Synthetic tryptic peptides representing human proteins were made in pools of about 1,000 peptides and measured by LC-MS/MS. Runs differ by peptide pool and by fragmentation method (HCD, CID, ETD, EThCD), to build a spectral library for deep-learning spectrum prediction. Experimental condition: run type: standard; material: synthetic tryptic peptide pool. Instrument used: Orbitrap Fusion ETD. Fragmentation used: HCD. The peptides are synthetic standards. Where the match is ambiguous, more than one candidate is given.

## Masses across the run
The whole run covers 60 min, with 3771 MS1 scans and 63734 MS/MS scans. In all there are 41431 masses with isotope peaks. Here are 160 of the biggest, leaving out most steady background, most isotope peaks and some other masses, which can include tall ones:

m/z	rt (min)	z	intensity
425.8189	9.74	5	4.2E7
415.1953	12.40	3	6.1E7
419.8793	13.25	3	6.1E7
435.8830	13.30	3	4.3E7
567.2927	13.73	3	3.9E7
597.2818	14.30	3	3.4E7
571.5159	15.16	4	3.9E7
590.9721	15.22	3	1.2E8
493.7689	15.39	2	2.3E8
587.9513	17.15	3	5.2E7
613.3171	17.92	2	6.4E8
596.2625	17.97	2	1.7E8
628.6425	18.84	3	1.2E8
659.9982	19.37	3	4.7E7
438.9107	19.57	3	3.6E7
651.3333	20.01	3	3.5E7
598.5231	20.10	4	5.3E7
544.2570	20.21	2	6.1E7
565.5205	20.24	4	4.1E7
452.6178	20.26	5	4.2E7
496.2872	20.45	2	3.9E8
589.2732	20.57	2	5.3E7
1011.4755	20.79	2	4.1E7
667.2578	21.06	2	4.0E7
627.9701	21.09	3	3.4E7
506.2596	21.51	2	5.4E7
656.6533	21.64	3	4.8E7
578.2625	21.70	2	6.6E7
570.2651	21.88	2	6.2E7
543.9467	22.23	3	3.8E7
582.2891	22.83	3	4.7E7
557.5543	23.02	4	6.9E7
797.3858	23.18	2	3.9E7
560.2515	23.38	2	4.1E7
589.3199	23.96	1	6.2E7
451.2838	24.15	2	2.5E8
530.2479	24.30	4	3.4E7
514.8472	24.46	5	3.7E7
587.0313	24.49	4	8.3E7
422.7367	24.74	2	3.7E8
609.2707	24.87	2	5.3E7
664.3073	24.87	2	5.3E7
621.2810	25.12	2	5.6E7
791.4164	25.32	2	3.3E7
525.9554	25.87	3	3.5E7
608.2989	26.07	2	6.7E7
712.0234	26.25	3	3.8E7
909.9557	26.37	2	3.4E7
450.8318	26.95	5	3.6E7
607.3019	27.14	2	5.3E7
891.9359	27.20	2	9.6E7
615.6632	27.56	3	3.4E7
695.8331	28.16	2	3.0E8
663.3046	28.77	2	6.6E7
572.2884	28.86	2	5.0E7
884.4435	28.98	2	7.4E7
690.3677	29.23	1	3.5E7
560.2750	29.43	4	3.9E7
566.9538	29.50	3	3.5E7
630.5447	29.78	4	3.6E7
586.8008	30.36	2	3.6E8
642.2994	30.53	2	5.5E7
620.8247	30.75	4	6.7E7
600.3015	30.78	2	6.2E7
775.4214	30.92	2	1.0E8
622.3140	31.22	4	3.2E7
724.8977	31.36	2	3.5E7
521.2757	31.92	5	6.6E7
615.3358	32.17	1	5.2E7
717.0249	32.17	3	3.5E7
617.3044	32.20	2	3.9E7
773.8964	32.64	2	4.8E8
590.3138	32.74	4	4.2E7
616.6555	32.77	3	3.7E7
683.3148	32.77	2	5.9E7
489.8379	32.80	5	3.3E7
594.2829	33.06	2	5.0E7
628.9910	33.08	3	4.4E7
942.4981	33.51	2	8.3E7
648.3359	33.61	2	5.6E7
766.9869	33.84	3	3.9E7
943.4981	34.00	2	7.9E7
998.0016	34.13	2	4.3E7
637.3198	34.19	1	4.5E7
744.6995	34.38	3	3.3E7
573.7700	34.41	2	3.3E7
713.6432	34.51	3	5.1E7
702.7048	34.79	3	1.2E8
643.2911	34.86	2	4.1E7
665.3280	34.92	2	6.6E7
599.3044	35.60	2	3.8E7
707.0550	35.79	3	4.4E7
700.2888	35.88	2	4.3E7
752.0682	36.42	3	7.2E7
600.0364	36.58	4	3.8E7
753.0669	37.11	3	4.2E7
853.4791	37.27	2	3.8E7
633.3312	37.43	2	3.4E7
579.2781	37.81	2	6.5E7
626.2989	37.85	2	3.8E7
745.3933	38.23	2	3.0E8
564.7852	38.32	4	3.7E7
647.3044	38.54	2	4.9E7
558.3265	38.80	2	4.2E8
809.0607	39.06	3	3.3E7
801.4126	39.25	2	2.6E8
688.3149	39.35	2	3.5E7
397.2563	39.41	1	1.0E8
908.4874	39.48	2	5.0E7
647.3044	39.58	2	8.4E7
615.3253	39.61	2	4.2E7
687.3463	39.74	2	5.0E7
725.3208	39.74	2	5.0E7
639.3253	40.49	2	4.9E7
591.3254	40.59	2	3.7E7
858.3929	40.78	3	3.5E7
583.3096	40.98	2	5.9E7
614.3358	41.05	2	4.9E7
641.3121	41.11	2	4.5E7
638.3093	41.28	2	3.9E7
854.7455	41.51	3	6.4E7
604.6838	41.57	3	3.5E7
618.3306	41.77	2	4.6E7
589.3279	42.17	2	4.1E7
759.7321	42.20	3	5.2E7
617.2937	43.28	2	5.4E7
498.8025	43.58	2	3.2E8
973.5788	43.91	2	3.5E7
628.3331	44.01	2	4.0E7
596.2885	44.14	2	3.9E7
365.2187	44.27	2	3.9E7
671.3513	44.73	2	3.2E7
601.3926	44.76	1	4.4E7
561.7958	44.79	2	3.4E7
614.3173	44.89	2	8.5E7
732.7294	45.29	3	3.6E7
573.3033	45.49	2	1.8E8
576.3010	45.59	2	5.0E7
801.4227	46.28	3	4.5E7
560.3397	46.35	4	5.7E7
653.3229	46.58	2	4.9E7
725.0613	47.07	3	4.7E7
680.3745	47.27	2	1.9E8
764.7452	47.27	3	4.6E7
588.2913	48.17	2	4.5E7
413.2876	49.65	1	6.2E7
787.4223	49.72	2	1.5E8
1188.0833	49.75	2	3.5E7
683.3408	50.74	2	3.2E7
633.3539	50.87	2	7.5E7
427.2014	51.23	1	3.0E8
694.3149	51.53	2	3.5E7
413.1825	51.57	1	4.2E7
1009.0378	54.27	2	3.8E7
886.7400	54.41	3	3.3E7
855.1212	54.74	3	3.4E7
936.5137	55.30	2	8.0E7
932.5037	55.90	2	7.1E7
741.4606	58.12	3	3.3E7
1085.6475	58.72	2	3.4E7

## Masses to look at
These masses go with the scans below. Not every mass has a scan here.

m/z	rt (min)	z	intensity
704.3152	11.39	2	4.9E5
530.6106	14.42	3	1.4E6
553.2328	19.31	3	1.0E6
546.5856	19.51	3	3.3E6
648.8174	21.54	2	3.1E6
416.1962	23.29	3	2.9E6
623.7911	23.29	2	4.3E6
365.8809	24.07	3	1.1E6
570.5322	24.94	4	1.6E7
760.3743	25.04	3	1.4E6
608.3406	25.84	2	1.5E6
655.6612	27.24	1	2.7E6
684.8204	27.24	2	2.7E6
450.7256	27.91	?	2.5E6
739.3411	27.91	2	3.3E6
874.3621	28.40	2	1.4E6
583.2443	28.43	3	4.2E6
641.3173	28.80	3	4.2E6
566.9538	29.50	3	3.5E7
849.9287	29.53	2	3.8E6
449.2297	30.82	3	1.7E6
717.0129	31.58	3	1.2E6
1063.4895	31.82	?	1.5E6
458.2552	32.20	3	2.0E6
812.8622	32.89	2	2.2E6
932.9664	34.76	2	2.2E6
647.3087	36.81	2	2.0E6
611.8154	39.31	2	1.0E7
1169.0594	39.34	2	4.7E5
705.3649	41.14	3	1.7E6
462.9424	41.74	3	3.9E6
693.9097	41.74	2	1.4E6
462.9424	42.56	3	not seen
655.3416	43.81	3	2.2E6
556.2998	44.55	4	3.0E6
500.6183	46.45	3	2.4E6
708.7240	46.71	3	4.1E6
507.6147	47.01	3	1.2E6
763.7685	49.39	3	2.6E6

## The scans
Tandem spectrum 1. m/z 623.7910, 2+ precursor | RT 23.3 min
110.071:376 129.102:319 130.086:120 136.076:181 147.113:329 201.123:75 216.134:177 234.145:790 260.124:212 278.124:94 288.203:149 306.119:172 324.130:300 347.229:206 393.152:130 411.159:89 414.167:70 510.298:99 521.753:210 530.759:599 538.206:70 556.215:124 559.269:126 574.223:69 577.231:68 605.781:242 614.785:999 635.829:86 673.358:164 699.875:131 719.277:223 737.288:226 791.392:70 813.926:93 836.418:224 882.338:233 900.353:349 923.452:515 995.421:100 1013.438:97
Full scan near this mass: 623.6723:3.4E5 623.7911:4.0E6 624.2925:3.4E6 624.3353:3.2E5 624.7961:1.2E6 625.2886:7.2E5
Best match: EGHSYYYISK
Match probability: 99%
Fragment ions: precursor-H2O++ at 614.79, y2+ at 234.15, y8++ at 530.76, y7+ at 923.45, H immonium at 110.07, b7+ at 900.35, y1+ at 147.11, y1-H2O+ at 129.10, b3+ at 324.13, b7-H2O+ at 882.34, b6+ at 737.29, y6+ at 836.42, b6-H2O+ at 719.28, y8-H2O++ at 521.75, y3+ at 347.23, Y immonium at 136.08, y2-H2O+ at 216.13, b3-H2O+ at 306.12, y5+ at 673.36, b4-H2O+ at 393.15, y9++ at 559.27, b5-H2O+ at 556.22, y1-NH3+ at 130.09, b8-H2O+ at 995.42, b8+ at 1013.44, b4+ at 411.16, int(IS) at 201.12, int(SYY) at 414.17, b5+ at 574.22, int(SYYY) at 577.23

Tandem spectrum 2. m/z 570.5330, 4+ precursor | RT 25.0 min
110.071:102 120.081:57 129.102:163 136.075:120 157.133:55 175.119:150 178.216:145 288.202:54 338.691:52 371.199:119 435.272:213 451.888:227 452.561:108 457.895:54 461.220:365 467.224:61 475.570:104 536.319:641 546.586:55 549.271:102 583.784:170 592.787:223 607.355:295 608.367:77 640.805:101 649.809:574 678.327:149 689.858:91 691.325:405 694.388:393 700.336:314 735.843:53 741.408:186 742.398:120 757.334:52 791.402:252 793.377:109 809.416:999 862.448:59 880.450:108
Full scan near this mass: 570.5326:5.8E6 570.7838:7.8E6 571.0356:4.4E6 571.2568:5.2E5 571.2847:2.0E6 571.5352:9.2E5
Best match: LAKQYHPDSGSNTADSATFIR
Match probability: 99%
Fragment ions: y7+ at 809.42, y4+ at 536.32, b12++ at 649.81, b13-H2O++ at 691.33, y6+ at 694.39, b13++ at 700.34, y5+ at 607.36, y7-H2O+ at 791.40, b11++ at 592.79, y3+ at 435.27, b6+ at 741.41, b11-H2O++ at 583.78, y1+ at 175.12, Y immonium at 136.08, y8+ at 880.45, H immonium at 110.07, b10++ at 549.27, b12-H2O++ at 640.81, y5+ iso1 at 608.37, b13+++ at 467.22, y8-H2O+ at 862.45, F immonium at 120.08, a2+ at 157.13, y2+ at 288.20, y6-H2O++ at 338.69

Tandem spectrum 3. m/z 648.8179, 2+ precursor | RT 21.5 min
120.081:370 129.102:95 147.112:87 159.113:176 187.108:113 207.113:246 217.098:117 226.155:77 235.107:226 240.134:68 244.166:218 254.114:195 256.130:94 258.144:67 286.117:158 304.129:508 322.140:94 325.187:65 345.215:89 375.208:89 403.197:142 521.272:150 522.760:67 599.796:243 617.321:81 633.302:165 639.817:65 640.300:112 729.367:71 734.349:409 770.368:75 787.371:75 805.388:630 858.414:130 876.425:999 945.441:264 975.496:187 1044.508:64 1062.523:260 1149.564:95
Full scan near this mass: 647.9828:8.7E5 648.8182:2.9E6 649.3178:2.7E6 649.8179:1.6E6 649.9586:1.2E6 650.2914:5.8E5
Best match: FSSVAATC[Carbamidomethyl]QTPK
Match probability: 99%
Fragment ions: y8+ at 876.43, y7+ at 805.39, b3-H2O+ at 304.13, y6+ at 734.35, F immonium at 120.08, y10+ at 1062.52, a2+ at 207.11, b2+ at 235.11, y2+ at 244.17, y9+ at 975.50, int(SV-CO) at 159.11, y5+ at 633.30, y7++ at 403.20, y8-H2O+ at 858.41, b2-H2O+ at 217.10, int(SV) at 187.11, precursor-NH3++ at 640.30, y11+ at 1149.56, y1-H2O+ at 129.10, b3+ at 322.14, y3+ at 345.22, y1+ at 147.11, y2-H2O+ at 226.16, y7-H2O+ at 787.37, int(SVA-H2O) at 240.13, int(SVA) at 258.14, y10-H2O++ at 522.76, precursor-H2O++ at 639.82, y10-H2O+ at 1044.51

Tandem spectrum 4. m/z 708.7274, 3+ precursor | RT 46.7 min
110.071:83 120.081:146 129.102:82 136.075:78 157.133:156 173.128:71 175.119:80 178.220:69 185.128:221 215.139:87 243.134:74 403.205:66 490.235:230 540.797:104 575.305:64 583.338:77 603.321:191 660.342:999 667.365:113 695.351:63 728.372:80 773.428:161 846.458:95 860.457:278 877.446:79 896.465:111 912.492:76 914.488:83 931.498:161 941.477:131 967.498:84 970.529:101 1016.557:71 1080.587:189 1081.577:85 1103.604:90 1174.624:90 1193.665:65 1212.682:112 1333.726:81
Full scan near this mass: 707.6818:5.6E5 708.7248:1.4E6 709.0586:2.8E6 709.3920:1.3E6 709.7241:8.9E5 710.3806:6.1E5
Best match: LALGTFAHTPALASLGLSNNR
Match probability: 99%
Fragment ions: y6+ at 660.34, y8+ at 860.46, y4+ at 490.24, b2+ at 185.13, y5+ at 603.32, b11+ at 1080.59, y7+ at 773.43, y9+ at 931.50, a2+ at 157.13, F immonium at 120.08, b14-H2O++ at 667.37, y12+ at 1212.68, b11++ at 540.80, y19++ at 970.53, b11+ iso1 at 1081.58, H immonium at 110.07, b14-H2O+ at 1333.73, y1+ at 175.12, b9+ at 912.49, y3+ at 403.21, b12+ at 1193.67

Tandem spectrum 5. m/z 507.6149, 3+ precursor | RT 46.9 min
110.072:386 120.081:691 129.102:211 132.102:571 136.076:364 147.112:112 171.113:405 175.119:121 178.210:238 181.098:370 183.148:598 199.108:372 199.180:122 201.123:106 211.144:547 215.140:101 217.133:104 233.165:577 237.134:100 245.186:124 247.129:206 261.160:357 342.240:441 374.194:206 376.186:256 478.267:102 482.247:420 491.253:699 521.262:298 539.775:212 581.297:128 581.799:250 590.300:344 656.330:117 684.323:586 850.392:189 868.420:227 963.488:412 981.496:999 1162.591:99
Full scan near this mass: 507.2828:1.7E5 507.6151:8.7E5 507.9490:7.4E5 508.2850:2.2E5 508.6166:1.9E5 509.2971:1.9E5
Best match: VHHFYPSLPTPLL
Match probability: 99%
Fragment ions: b8+ at 981.50, b8++ at 491.25, F immonium at 120.08, int(LP-CO) at 183.15, b5+ at 684.32, y1+ at 132.10, int(LP) at 211.14, y3+ at 342.24, b8-H2O++ at 482.25, b8-H2O+ at 963.49, int(PT-CO) at 171.11, H immonium at 110.07, int(PT) at 199.11, int(PT-H2O) at 181.10, Y immonium at 136.08, b10++ at 590.30, b4+ at 521.26, b7+ at 868.42, b9++ at 539.78, b3+ at 374.19, b7-H2O+ at 850.39, b10-H2O++ at 581.30, y2+ at 245.19, a5+ at 656.33, int(SL) at 201.12, b2+ at 237.13

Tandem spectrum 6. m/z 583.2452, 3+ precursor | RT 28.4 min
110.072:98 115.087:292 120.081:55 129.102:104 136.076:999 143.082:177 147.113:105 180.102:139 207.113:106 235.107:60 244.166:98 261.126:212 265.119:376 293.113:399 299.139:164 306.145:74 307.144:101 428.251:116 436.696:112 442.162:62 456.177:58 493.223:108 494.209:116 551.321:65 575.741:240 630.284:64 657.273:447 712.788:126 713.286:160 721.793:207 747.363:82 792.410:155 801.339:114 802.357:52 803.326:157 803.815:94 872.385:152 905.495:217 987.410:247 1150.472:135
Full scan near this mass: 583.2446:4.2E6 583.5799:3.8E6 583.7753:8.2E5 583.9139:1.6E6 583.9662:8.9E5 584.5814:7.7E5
Best match: AAYEYYDAGNHWC[Carbamidomethyl]K
Match probability: 99%
Fragment ions: Y immonium at 136.08, y10++ at 657.27, int(YE) at 293.11, int(YE-CO) at 265.12, a2+ at 115.09, y8+ at 987.41, y9++ at 575.74, y11++ at 721.79, b2+ at 143.08, y11-NH3++ at 713.29, y12++ at 803.33, y7+ at 872.39, y9+ at 1150.47, b12-NH3++ at 712.79, y8++ at 494.21, y7++ at 436.70, y3+ at 493.22, int(AY-CO) at 207.11, y1+ at 147.11, y1-H2O+ at 129.10, y2+ at 307.14, H immonium at 110.07, y12++ iso1 at 803.82, b3+ at 306.15, y4+ at 630.28, int(YYD) at 442.16, int(AY) at 235.11, int(YEY) at 456.18

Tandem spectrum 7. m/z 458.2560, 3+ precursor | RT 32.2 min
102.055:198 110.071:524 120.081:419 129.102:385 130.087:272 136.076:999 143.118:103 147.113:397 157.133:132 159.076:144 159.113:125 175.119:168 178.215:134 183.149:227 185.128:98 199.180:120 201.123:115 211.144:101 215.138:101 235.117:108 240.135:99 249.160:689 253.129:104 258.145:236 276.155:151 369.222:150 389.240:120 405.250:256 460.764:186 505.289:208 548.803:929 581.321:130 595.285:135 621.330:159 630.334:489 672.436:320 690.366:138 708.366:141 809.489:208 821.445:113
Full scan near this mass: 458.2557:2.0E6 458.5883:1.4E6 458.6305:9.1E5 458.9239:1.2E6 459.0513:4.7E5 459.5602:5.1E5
Best match: LYSAEHGLLLEK
Match probability: 99%
Fragment ions: Y immonium at 136.08, y10++ at 548.80, a2+ at 249.16, H immonium at 110.07, y11++ at 630.33, y1+ at 147.11, y1-H2O+ at 129.10, y6+ at 672.44, y1-NH3+ at 130.09, y7++ at 405.25, y2-H2O+ at 258.15, y9++ at 505.29, y7+ at 809.49, E immonium at 102.06, y8-H2O++ at 460.76, y11-H2O++ at 621.33, y2+ at 276.16, int(SA) at 159.08, y3+ at 389.24

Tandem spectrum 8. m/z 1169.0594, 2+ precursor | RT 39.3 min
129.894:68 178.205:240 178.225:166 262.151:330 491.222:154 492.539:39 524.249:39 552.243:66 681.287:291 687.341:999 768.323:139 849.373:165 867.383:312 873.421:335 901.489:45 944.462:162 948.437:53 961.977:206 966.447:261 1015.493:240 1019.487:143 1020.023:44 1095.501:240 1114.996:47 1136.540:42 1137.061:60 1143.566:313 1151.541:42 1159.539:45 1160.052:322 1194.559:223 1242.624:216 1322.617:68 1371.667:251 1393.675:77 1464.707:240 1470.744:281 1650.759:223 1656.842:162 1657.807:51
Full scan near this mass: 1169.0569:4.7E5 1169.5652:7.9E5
Best match: GLEDHESVVEVQAAWPVGGDSR
Match probability: 99%
Fragment ions: y7+ at 687.34, y8+ at 873.42, y2+ at 262.15, precursor-H2O++ at 1160.05, y11+ at 1143.57, b8+ at 867.38, b6+ at 681.29, y14+ at 1470.74, b9+ at 966.45, y13+ at 1371.67, y10+ at 1015.49, b10+ at 1095.50, b14+ at 1464.71, b11+ at 1194.56, b15+ at 1650.76, y12+ at 1242.62, y18++ at 961.98, b8-H2O+ at 849.37, y9+ at 944.46, y16+ at 1656.84, y5+ at 491.22, y19++ at 1019.49, b7+ at 768.32, b13+ at 1393.68, b12+ at 1322.62, b5+ at 552.24, b9-H2O+ at 948.44, a5+ at 524.25

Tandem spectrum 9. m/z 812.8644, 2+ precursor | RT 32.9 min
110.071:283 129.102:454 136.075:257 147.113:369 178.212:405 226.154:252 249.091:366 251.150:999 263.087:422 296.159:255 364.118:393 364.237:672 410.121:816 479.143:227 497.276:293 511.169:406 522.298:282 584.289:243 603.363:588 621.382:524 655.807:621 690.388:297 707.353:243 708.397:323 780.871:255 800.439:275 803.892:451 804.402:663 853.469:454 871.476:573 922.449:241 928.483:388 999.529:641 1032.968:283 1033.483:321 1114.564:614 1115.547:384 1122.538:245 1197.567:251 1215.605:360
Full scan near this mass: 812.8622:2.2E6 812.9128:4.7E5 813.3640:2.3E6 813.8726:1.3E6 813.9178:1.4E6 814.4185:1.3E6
Best match: LHLGTVSYGADTM[Oxidation]DE
Match probability: 99%
Fragment ions: b2+ at 251.15, y3+ at 410.12, b3+ at 364.24, b10+ at 999.53, b11+ at 1114.56, b6-H2O+ at 603.36, b8+ at 871.48, b6+ at 621.38, b8-H2O+ at 853.47, y2+ at 263.09, y4+ at 511.17, int(DTM[Oxidation]) at 364.12, b9+ at 928.48, int(TM[Oxidation]) at 249.09, b12+ at 1215.61, b7+ at 708.40, b7-H2O+ at 690.39, H immonium at 110.07, b5+ at 522.30, Y immonium at 136.08, precursor-CH4SO++ at 780.87, b12-H2O+ at 1197.57, int(DTM[Oxidation]D) at 479.14

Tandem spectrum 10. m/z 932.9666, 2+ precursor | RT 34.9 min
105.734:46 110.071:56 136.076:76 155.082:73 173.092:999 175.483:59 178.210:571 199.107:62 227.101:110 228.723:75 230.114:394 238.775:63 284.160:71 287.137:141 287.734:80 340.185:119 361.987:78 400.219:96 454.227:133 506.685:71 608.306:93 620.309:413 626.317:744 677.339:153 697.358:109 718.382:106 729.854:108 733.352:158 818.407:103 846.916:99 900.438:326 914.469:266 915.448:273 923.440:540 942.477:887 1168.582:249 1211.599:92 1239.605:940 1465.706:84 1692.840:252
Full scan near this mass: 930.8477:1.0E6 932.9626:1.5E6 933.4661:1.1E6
Best match: SHPQGLGPPAPEAPELGGPG
Match probability: 90%
Fragment ions: y2+ at 173.09, b13+ at 1239.61, b10+ at 942.48, y7+ at 626.32, y10+ at 923.44, b6+ at 620.31, y3+ at 230.11, b18+ at 1692.84, b12+ at 1168.58, b15++ at 733.35, b7+ at 677.34, y4+ at 287.14, int(PELGG) at 454.23, int(PEL) at 340.19, int(PE) at 227.10, y8+ at 697.36, b17++ at 818.41, b18++ at 846.92, y5+ at 400.22, y7-H2O+ at 608.31, b15+ at 1465.71, y2-H2O+ at 155.08, int(PE-CO) at 199.11, H immonium at 110.07

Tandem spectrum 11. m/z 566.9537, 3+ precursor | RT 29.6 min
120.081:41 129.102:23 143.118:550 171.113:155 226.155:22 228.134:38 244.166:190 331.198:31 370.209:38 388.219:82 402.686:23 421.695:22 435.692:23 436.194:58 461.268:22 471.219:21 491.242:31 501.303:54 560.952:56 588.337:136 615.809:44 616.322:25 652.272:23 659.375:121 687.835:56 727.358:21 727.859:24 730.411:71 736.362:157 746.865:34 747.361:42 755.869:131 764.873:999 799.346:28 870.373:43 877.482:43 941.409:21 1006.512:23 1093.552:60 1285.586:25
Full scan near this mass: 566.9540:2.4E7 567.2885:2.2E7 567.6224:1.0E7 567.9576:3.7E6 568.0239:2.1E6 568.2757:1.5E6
Best match: GIGPGSHSEFAASIGSPK
Match probability: 99%
Fragment ions: y16++ at 764.87, a2+ at 143.12, y2+ at 244.17, y15++ at 736.36, b2+ at 171.11, y6+ at 588.34, y16-H2O++ at 755.87, y7+ at 659.38, y4+ at 388.22, y8+ at 730.41, y11+ at 1093.55, y14++ at 687.84, precursor-H2O+++ at 560.95, y5+ at 501.30, y12++ at 615.81, y9+ at 877.48, F immonium at 120.08, y4-H2O+ at 370.21, b3+ at 228.13, y3+ at 331.20, y15+++ at 491.24, y15-H2O++ iso1 at 727.86, y1-H2O+ at 129.10, b9-H2O++ at 402.69, y10+ at 1006.51, y2-H2O+ at 226.16, y15-H2O++ at 727.36

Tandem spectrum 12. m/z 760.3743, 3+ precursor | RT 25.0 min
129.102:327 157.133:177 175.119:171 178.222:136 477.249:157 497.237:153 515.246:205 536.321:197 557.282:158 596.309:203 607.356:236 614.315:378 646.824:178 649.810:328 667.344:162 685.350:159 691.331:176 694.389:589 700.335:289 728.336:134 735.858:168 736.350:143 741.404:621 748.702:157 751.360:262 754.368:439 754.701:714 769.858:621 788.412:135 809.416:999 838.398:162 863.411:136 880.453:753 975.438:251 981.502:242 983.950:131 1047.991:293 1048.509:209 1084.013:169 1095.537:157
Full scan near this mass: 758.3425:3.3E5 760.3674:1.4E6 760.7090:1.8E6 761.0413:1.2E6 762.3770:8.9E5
The same neutral mass as scan 2, in a different charge state and at about the same time. The peaks in common include that scan's b12++, b13++, y1+, y4+, y5+, y6+, y7+ and y8+.
Best match: LAKQYHPDSGSNTADSATFIR
Match probability: 99%
Fragment ions: y7+ at 809.42, y8+ at 880.45, precursor-NH3+++ at 754.70, b6+ at 741.40, y15++ at 769.86, y6+ at 694.39, precursor-H2O+++ at 754.37, b12++ at 649.81, y19++ at 1047.99, b13++ at 700.34, y18-NH3++ at 975.44, y9+ at 981.50, y5+ at 607.36, y19++ iso1 at 1048.51, y4+ at 536.32, a2+ at 157.13, b13-H2O++ at 691.33, y1+ at 175.12, b14++ at 735.86, int(KQYH) at 557.28, y10+ at 1095.54, b8++ at 477.25, b14++ iso1 at 736.35, y18++ at 983.95

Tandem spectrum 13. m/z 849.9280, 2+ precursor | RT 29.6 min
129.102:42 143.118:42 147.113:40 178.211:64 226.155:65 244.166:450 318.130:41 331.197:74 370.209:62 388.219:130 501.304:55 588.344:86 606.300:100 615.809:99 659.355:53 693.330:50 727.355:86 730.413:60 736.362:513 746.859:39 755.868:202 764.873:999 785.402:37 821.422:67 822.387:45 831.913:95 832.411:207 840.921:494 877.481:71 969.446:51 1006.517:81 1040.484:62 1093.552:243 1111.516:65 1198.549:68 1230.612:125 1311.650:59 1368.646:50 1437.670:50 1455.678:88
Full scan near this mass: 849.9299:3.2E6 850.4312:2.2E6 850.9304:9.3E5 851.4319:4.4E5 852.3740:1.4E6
Same neutral mass as scan 11, at another charge and at about the same time. Shared peaks include scan 11's y6+, y8+, y9+, y10+, y11+, y12++, y15++ and y16++.
Best match: GIGPGSHSEFAASIGSPK
Match probability: 99%
Fragment ions: y16++ at 764.87, y15++ at 736.36, precursor-H2O++ at 840.92, y2+ at 244.17, y11+ at 1093.55, y16-H2O++ at 755.87, y4+ at 388.22, y12+ at 1230.61, b7+ at 606.30, y12++ at 615.81, b16+ at 1455.68, y6+ at 588.34, y15-H2O++ at 727.36, y10+ at 1006.52, y3+ at 331.20, y9+ at 877.48, b13+ at 1198.55, y17++ at 821.42, y2-H2O+ at 226.16, b12+ at 1111.52, y4-H2O+ at 370.21, b11+ at 1040.48, y8+ at 730.41, b14+ at 1311.65, y5+ at 501.30, b10+ at 969.45, b16-H2O+ at 1437.67, b15+ at 1368.65, b8+ at 693.33, b9+ at 822.39, a2+ at 143.12, y1-H2O+ at 129.10, y1+ at 147.11

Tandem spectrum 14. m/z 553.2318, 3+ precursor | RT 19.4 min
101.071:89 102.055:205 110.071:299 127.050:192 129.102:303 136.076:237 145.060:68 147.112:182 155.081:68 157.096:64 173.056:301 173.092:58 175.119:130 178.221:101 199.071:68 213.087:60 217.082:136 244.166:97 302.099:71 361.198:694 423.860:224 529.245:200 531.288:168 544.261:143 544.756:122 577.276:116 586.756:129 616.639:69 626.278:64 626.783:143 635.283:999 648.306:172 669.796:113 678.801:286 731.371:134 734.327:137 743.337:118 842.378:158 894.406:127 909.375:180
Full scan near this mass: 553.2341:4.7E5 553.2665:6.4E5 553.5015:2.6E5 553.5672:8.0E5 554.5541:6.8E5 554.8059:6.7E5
Best match: GDESPDSQGHATDWR
Match probability: 99%
Fragment ions: y11++ at 635.28, y2+ at 361.20, b2+ at 173.06, H immonium at 110.07, y12++ at 678.80, E immonium at 102.06, y9++ at 529.25, y5+ at 648.31, int(ES) at 217.08, y1+ at 175.12, y10++ at 586.76, y4+ at 577.28, y12-H2O++ at 669.80, Q immonium at 101.07, b3+ at 302.10, int(ES-H2O) at 199.07, int(AT-H2O) at 155.08, a2+ at 145.06, y11-H2O++ at 626.28, int(PD) at 213.09, int(AT) at 173.09

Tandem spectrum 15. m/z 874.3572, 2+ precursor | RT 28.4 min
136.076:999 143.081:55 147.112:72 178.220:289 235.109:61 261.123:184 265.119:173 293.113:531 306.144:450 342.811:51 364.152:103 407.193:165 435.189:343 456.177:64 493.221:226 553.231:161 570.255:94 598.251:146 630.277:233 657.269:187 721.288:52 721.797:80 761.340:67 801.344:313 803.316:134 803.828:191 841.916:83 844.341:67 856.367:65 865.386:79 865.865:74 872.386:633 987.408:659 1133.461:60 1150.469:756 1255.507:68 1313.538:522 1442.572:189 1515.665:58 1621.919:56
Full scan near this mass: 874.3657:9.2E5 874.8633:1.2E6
Same neutral mass as scan 6, in a different charge state and at about the same time. Shared peaks include that scan's y3+, y4+, y7+, y8+, y9+, y10++, y11++ and y12++.
Best match: AAYEYYDAGNHWC[Carbamidomethyl]K
Match probability: 90%
Fragment ions: Y immonium at 136.08, y9+ at 1150.47, y8+ at 987.41, y7+ at 872.39, int(YE) at 293.11, y10+ at 1313.54, b3+ at 306.14, b4+ at 435.19, y6+ at 801.34, y4+ at 630.28, y3+ at 493.22, y12++ iso1 at 803.83, y11+ at 1442.57, y10++ at 657.27, int(YE-CO) at 265.12, a4+ at 407.19, b5+ at 598.25, y12++ at 803.32, int(AYE) at 364.15, a5+ at 570.26, y11++ at 721.80, precursor-NH3++ at 865.87, y1+ at 147.11, b11+ at 1255.51, int(YEY) at 456.18, int(AY) at 235.11, y9-NH3+ at 1133.46, b2+ at 143.08, b12++ at 721.29

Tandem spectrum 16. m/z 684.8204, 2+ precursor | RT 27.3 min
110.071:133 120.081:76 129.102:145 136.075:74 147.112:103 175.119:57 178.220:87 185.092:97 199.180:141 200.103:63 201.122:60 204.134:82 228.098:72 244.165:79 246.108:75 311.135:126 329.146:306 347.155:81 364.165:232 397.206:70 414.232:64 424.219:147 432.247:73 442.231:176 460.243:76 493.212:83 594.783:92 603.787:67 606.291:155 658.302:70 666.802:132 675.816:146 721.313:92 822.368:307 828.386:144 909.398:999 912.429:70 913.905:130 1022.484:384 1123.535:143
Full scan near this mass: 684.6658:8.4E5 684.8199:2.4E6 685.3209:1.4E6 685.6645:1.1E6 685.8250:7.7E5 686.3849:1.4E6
Best match: SGTTLSTDLEC[Carbamidomethyl]GK
Match probability: 99%
Fragment ions: y8+ at 909.40, y9+ at 1022.48, y7+ at 822.37, b4-H2O+ at 329.15, y3+ at 364.17, b5-H2O+ at 442.23, y5+ at 606.29, precursor-H2O++ at 675.82, y1-H2O+ at 129.10, y10+ at 1123.54, y1+ at 147.11, y6+ at 721.31, y4+ at 493.21, y2+ at 204.13, b4+ at 347.16, b5+ at 460.24, b3+ at 246.11, a5+ at 432.25, b3-H2O+ at 228.10, y11-H2O++ at 603.79, int(LS) at 201.12

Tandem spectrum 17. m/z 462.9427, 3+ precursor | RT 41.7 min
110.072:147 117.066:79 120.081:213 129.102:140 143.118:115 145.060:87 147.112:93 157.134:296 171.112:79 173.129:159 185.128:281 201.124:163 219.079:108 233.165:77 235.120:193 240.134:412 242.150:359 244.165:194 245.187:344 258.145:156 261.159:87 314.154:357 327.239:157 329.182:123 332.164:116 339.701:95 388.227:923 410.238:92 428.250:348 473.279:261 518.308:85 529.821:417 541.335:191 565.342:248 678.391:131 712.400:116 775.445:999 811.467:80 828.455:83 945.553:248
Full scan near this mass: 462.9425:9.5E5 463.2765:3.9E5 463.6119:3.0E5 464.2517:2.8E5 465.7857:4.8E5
Best match: GSLALGLPHLPSPK
Match probability: 99%
Fragment ions: y7+ at 775.45, y7++ at 388.23, y10++ at 529.82, b3-H2O+ at 240.13, int(ALG) at 242.15, y4+ at 428.25, int(LA-CO) at 157.13, int(LA) at 185.13, y9++ at 473.28, y11++ at 565.34, y9+ at 945.55, y2+ at 244.17, int(PH) at 235.12, y5+ at 541.34, int(SL) at 201.12, int(SL-CO) at 173.13, b3+ at 258.15, H immonium at 110.07, y1-H2O+ at 129.10, y6+ at 678.39, b4+ at 329.18, int(LG-CO) at 143.12, y6++ at 339.70, y1+ at 147.11, y4-H2O+ at 410.24, b2+ at 145.06, int(LG) at 171.11, a2+ at 117.07

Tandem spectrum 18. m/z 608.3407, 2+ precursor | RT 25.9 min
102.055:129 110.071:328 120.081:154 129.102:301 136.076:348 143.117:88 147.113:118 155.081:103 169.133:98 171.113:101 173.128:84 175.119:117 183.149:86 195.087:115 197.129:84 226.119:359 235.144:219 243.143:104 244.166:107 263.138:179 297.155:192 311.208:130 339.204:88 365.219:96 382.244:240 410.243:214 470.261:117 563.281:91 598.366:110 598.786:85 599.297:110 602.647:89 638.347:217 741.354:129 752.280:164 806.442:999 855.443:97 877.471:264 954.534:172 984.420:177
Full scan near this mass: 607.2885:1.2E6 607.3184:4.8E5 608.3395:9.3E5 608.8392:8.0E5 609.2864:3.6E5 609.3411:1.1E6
Best match: GPALAPAPAPEPK
Match probability: 99%
Fragment ions: y8+ at 806.44, b3+ at 226.12, y1-H2O+ at 129.10, y9+ at 877.47, a5+ at 382.24, y6+ at 638.35, b5+ at 410.24, a4+ at 311.21, E immonium at 102.06, y1+ at 147.11, y4+ at 470.26, y2+ at 244.17, b2+ at 155.08, int(PAPAPE) at 563.28, b4+ at 339.20

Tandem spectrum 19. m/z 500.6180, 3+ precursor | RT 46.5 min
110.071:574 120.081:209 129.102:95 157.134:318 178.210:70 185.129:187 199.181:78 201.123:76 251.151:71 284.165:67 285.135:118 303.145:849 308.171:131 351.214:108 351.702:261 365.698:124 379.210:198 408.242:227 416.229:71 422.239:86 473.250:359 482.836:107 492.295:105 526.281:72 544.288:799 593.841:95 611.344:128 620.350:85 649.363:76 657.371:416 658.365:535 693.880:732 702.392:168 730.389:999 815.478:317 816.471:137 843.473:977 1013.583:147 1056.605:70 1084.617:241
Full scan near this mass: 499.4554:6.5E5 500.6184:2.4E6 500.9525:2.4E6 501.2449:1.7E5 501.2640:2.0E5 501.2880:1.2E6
Best match: LAERPYIIAGLHF
Match probability: 99%
Fragment ions: b6+ at 730.39, b7+ at 843.47, y2+ at 303.15, y5+ at 544.29, y12++ at 693.88, H immonium at 110.07, y11++ at 658.37, y6+ at 657.37, y4+ at 473.25, a2+ at 157.13, a7+ at 815.48, b10+ at 1084.62, F immonium at 120.08, int(AGLH) at 379.21, b2+ at 185.13, a6+ at 702.39, a7+ iso1 at 816.47, int(GLH) at 308.17, b6++ at 365.70, y2-H2O+ at 285.14, y10++ at 593.84, b7++ at 422.24, y11-H2O++ at 649.36, y3+ at 416.23, int(LH) at 251.15, b5++ at 284.17

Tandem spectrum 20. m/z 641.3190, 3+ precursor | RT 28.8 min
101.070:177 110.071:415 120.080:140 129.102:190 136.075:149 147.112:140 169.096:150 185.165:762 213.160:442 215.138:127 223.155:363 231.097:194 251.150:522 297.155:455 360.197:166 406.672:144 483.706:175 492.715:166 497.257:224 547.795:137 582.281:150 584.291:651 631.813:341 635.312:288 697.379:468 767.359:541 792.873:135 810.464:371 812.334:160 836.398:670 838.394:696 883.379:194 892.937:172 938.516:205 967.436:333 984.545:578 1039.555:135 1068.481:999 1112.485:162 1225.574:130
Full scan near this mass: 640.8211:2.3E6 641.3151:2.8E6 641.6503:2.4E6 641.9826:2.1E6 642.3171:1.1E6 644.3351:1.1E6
Best match: HLSAC[Carbamidomethyl]QDATQLLSHGQR
Match probability: 99%
Fragment ions: y15++ at 836.40, y5+ at 584.29, b2+ at 251.15, y6+ at 697.38, H immonium at 110.07, y7+ at 810.46, a2+ at 223.16, precursor-H2O+++ at 635.31, y4+ at 497.26, y8+ at 938.52, b8+ at 883.38, Q immonium at 101.07, b9-H2O++ at 483.71, y16++ at 892.94, b9++ at 492.72, y3+ at 360.20, b10+ at 1112.49, b7+ at 812.33, b7++ at 406.67, y14++ at 792.87, y9+ at 1039.56, b11+ at 1225.57

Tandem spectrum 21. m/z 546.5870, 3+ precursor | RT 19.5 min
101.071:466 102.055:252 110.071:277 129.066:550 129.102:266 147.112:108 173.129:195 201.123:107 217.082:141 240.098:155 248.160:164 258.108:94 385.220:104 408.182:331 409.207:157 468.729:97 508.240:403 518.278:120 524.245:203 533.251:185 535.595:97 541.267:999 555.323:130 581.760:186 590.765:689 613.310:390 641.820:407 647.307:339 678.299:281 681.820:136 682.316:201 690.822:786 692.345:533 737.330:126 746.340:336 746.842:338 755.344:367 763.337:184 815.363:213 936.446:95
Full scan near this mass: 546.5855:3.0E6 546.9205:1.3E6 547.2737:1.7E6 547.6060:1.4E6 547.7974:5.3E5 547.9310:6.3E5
Best match: ESQLDEDEHGLHTK
Match probability: 99%
Fragment ions: y10++ at 590.77, Q immonium at 101.07, y11++ at 647.31, H immonium at 110.07, y1-H2O+ at 129.10, a1+ at 102.06, y9-H2O++ at 524.25, y10-H2O++ at 581.76, y9++ at 533.25, y2+ at 248.16, b2+ at 217.08, y5+ at 555.32, y1+ at 147.11, y3+ at 385.22, y8++ at 468.73, y8+ at 936.45

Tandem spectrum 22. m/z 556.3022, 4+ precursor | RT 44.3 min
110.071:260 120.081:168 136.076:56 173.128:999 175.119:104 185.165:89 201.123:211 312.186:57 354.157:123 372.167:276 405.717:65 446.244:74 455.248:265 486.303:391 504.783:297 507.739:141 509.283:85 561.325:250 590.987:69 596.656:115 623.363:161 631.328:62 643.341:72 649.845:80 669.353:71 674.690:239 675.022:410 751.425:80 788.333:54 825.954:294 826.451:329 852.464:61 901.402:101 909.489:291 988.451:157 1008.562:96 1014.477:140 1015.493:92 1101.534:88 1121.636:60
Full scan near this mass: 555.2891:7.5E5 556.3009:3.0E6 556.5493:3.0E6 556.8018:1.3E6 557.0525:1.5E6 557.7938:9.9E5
Best match: ISFHPSGDFILVGTQHPTLR
Match probability: 90%
Fragment ions: a2+ at 173.13, y18+++ iso1 at 675.02, y4+ at 486.30, y9++ at 504.78, y8+ at 909.49, int(SFH) at 372.17, y8++ at 455.25, H immonium at 110.07, y10++ at 561.33, y18+++ at 674.69, b2+ at 201.12, F immonium at 120.08, y5+ at 623.36, b9+ at 988.45, int(SFH-H2O) at 354.16, y1+ at 175.12, y9+ at 1008.56, b10+ at 1101.53, y6+ at 751.43, y8-H2O++ at 446.24, y7+ at 852.46, y10+ at 1121.64, y5++ at 312.19

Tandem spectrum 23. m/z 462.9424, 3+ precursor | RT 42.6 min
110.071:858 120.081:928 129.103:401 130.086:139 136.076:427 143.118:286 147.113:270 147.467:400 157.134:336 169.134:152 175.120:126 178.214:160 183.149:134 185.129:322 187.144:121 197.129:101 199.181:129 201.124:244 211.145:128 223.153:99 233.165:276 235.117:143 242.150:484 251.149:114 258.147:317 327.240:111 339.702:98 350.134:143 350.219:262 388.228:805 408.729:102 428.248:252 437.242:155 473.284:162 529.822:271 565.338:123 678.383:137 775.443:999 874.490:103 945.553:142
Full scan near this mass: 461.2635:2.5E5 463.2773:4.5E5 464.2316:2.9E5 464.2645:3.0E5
The same precursor as scan 17. The peaks in common include scan 17's y6+, y6++, y7+, y7++, y9+, y9++, y10++ and y11++.
Best match: GSLALGLPHLPSPK
Match probability: 99%
Fragment ions: y7+ at 775.44, H immonium at 110.07, y7++ at 388.23, int(ALG) at 242.15, y1-H2O+ at 129.10, int(LA-CO) at 157.13, int(LA) at 185.13, b3+ at 258.15, y10++ at 529.82, y1+ at 147.11, y4+ at 428.25, int(SL) at 201.12, y9++ at 473.28, int(PH) at 235.12, y9+ at 945.55, y1-NH3+ at 130.09, y6+ at 678.38, int(LP-CO) at 183.15, int(LP) at 211.15, y11++ at 565.34, int(HL) at 251.15, int(HL-CO) at 223.15, y6++ at 339.70

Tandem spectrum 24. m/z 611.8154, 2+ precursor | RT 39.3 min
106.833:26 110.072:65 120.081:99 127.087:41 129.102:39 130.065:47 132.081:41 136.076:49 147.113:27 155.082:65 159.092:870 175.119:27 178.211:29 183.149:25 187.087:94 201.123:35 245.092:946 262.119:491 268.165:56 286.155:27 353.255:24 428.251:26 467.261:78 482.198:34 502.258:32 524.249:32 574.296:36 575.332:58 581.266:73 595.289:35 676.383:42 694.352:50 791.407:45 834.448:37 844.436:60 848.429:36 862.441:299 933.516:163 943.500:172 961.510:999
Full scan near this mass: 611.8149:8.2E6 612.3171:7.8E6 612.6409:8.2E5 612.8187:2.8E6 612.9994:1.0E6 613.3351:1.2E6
Best match: GPLLGHTDAVWG
Match probability: 99%
Fragment ions: b10+ at 961.51, W immonium at 159.09, y2+ at 262.12, b9+ at 862.44, b10-H2O+ at 943.50, a10+ at 933.52, H immonium at 110.07, b2+ at 155.08, b9-H2O+ at 844.44, b6+ at 575.33, b3+ at 268.17, b8+ at 791.41, b7+ at 676.38, a2+ at 127.09, a9+ at 834.45, b11++ at 574.30, int(VW) at 286.16

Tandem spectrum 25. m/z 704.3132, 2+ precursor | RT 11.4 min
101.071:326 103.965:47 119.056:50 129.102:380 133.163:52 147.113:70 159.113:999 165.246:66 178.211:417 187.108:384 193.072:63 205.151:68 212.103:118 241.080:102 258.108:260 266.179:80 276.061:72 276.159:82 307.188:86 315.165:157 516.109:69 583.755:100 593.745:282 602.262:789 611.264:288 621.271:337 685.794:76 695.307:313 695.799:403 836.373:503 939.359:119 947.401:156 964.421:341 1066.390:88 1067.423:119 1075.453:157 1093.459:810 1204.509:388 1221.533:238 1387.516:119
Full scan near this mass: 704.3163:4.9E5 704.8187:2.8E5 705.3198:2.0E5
Best match: SVQEQNTTDEEK
Match probability: 99%
Fragment ions: a2+ at 159.11, y9+ at 1093.46, y10-H2O++ at 602.26, y7+ at 836.37, precursor-NH3++ at 695.80, y10-NH3+ at 1204.51, b2+ at 187.11, y1-H2O+ at 129.10, y8+ at 964.42, y5+ at 621.27, Q immonium at 101.07, precursor-H2O++ at 695.31, y10++ at 611.26, int(QE) at 258.11, y10+ at 1221.53, b3+ at 315.17, y9-H2O+ at 1075.45, y8-NH3+ at 947.40, y2+ at 276.16, y1+ at 147.11

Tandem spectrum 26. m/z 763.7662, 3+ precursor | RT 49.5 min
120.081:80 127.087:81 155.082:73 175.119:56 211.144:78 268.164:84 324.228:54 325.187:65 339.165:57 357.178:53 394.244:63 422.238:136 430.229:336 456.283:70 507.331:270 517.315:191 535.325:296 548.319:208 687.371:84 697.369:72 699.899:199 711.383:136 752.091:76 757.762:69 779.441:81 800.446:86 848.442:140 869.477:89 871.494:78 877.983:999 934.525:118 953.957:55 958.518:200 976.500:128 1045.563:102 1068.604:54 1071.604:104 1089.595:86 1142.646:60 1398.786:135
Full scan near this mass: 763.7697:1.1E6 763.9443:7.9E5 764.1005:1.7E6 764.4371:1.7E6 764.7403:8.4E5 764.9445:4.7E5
Best match: GPGPLLPTSAPVLLQHYPLYR
Match probability: 99%
Fragment ions: y15++ at 877.98, b6+ at 535.33, a6+ at 507.33, y4+ at 548.32, y11++ at 699.90, b6-H2O+ at 517.32, y6+ at 848.44, b5+ at 422.24, y5+ at 711.38, y11+ at 1398.79, y7+ at 976.50, y16++ at 934.53, y15-NH3++ at 869.48, int(GPL) at 268.16, a2+ at 127.09, int(PL) at 211.14, b17++ at 871.49, b2+ at 155.08, precursor-H2O+++ at 757.76, a5+ at 394.24, y1+ at 175.12, int(PLL) at 324.23, int(PTSA) at 357.18

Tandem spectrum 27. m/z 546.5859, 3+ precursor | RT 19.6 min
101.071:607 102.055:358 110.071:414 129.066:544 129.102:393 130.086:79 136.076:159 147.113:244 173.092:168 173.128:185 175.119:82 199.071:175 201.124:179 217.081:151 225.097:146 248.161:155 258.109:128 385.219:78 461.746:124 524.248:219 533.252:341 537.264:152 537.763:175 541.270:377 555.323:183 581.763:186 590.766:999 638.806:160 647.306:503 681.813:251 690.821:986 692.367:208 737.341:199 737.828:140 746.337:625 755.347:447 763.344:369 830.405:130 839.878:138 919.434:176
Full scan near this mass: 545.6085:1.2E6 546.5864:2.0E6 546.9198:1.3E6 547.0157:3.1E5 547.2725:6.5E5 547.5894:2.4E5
The same precursor as scan 21 and at about the same time. Shared peaks include that scan's b2+, y1+, y2+, y3+, y5+, y9++, y10++ and y11++.
Best match: ESQLDEDEHGLHTK
Match probability: 99%
Fragment ions: y10++ at 590.77, Q immonium at 101.07, y11++ at 647.31, H immonium at 110.07, y1-H2O+ at 129.10, a1+ at 102.06, y9++ at 533.25, y1+ at 147.11, y9-H2O++ at 524.25, y10-H2O++ at 581.76, y5+ at 555.32, y8-NH3+ at 919.43, b2-H2O+ at 199.07, y2+ at 248.16, b2+ at 217.08, y1-NH3+ at 130.09, y3+ at 385.22

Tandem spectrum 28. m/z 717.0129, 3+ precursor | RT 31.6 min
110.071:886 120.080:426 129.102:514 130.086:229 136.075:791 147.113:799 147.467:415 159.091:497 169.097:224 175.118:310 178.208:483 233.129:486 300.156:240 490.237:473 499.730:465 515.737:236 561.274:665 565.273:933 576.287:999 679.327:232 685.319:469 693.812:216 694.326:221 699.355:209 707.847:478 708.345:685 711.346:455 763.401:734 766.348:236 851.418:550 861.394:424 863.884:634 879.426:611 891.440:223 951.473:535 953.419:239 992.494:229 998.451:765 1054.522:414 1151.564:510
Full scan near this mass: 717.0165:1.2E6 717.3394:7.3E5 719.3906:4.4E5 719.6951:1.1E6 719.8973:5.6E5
Best match: SC[Carbamidomethyl]SLHYIHPYQPNEYLK
Match probability: 99%
Fragment ions: y9++ at 576.29, H immonium at 110.07, y1+ at 147.11, Y immonium at 136.08, b8+ at 998.45, y6+ at 763.40, b14++ at 863.88, y13++ at 851.42, y15++ at 951.47, y1-H2O+ at 129.10, y9+ at 1151.56, b11-NH3++ at 685.32, b8++ at 499.73, precursor-NH3+++ at 711.35, b7+ at 861.39, y8+ at 1054.52, y1-NH3+ at 130.09, y7+ at 891.44, b11++ at 693.81

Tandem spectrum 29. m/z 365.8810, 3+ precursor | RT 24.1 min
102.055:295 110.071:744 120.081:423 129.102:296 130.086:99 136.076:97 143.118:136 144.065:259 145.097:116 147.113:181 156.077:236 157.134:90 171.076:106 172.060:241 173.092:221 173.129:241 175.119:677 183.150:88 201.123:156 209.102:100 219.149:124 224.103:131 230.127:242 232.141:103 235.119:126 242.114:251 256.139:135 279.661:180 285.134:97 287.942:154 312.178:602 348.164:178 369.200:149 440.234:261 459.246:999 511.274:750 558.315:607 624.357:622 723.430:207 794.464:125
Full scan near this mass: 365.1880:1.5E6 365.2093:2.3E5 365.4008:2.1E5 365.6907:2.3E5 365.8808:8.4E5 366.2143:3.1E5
Best match: LSTAVLAAHGR
Match probability: 99%
Fragment ions: y5+ at 511.27, H immonium at 110.07, y1+ at 175.12, y6+ at 624.36, y4+ at 440.23, a2+ at 173.13, y7+ at 723.43, b2+ at 201.12, y3+ at 369.20, y5++ at 256.14, y8+ at 794.46, y2+ at 232.14

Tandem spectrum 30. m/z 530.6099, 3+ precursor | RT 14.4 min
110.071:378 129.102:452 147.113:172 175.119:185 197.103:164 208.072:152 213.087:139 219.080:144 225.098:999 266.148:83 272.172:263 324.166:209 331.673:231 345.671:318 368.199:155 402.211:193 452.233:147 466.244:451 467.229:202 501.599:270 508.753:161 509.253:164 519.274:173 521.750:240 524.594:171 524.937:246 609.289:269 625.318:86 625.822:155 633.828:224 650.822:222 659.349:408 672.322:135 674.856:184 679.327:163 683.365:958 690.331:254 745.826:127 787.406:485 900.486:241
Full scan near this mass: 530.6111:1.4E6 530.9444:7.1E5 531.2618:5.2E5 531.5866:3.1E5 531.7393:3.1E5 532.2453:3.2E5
Best match: SHVQTHLQQPSTAR
Match probability: 99%
Fragment ions: b2+ at 225.10, y12++ at 683.37, y7+ at 787.41, b8++ at 466.24, y6+ at 659.35, H immonium at 110.07, b6++ at 345.67, y13+++ at 501.60, b6+ at 690.33, precursor-NH3+++ at 524.94, y8+ at 900.49, b9-NH3++ at 521.75, y11++ at 633.83, b3+ at 324.17, b7++ at 402.21, y1+ at 175.12, y12-NH3++ at 674.86, y9++ at 519.27, a2+ at 197.10, b4+ at 452.23, b6-H2O+ at 672.32, y11-NH3++ at 625.32, y5++ at 266.15

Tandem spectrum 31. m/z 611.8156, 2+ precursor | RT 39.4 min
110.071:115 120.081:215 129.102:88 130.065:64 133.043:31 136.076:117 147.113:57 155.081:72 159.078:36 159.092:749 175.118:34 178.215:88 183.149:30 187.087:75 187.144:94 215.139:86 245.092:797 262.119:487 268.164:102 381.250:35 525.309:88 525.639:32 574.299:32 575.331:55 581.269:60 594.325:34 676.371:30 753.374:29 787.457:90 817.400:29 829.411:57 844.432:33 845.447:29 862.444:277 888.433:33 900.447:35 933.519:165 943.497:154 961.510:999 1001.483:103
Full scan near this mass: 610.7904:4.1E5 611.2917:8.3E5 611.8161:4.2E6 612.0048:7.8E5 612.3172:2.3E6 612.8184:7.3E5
Same precursor as scan 24 and at about the same time. Shared peaks include scan 24's b2+, b3+, b6+, b9+, b10+, b11++ and y2+.
Best match: GPLLGHTDAVWG
Match probability: 99%
Fragment ions: b10+ at 961.51, W immonium at 159.09, y2+ at 262.12, b9+ at 862.44, a10+ at 933.52, b10-H2O+ at 943.50, H immonium at 110.07, b3+ at 268.16, b2+ at 155.08, b6+ at 575.33, b4+ at 381.25, b9-H2O+ at 844.43, b11++ at 574.30, b9-H2O+ iso1 at 845.45

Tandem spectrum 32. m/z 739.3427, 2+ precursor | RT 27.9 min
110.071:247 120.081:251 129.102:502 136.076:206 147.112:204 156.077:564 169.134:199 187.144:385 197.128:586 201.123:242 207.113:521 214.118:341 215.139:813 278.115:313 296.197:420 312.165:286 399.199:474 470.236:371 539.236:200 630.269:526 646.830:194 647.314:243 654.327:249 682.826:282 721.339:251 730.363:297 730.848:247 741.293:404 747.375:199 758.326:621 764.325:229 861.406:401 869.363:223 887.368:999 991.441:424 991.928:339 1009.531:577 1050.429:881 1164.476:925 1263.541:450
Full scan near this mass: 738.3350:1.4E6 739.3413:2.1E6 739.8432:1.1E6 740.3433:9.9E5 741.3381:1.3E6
Best match: LTVNYEQC[Carbamidomethyl]ASGVH
Match probability: 99%
Fragment ions: y8+ at 887.37, y10+ at 1164.48, y9+ at 1050.43, b2+ at 215.14, y7+ at 758.33, b2-H2O+ at 197.13, y1+ at 156.08, y6+ at 630.27, y4+ at 399.20, y11+ at 1263.54, b3-H2O+ at 296.20, y7-NH3+ at 741.29, a2+ at 187.14, y5+ at 470.24, int(VN) at 214.12, int(NY) at 278.12, y3+ at 312.17, H immonium at 110.07, int(TV) at 201.12, y8-H2O+ at 869.36, Y immonium at 136.08

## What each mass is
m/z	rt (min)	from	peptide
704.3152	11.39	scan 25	SVQEQNTTDEEK
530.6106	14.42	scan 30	SHVQTHLQQPSTAR
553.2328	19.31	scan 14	GDESPDSQGHATDWR
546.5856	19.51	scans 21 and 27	ESQLDEDEHGLHTK
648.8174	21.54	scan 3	FSSVAATC[Carbamidomethyl]QTPK
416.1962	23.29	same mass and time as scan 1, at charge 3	EGHSYYYISK
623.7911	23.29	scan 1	EGHSYYYISK
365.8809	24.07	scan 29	LSTAVLAAHGR
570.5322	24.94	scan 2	LAKQYHPDSGSNTADSATFIR
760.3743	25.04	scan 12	LAKQYHPDSGSNTADSATFIR
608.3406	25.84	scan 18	GPALAPAPAPEPK
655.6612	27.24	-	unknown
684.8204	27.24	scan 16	SGTTLSTDLEC[Carbamidomethyl]GK
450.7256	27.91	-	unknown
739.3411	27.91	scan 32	LTVNYEQC[Carbamidomethyl]ASGVH
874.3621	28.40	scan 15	AAYEYYDAGNHWC[Carbamidomethyl]K
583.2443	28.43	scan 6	AAYEYYDAGNHWC[Carbamidomethyl]K
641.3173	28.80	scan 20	HLSAC[Carbamidomethyl]QDATQLLSHGQR
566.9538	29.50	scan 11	GIGPGSHSEFAASIGSPK
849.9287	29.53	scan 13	GIGPGSHSEFAASIGSPK
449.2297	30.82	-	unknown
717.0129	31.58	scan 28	SC[Carbamidomethyl]SLHYIHPYQPNEYLK
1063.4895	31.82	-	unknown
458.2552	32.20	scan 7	LYSAEHGLLLEK
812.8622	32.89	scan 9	LHLGTVSYGADTM[Oxidation]DE
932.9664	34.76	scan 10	SHPQGLGPPAPEAPELGGPG
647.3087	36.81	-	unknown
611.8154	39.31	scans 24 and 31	GPLLGHTDAVWG
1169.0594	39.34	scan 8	GLEDHESVVEVQAAWPVGGDSR
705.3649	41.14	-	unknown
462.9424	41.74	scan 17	GSLALGLPHLPSPK
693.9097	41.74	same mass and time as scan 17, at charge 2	GSLALGLPHLPSPK
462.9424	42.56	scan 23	GSLALGLPHLPSPK
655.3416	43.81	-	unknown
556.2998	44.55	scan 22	ISFHPSGDFILVGTQHPTLR
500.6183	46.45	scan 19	LAERPYIIAGLHF
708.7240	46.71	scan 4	LALGTFAHTPALASLGLSNNR
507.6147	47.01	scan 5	VHHFYPSLPTPLL
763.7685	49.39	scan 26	GPGPLLPTSAPVLLQHYPLYR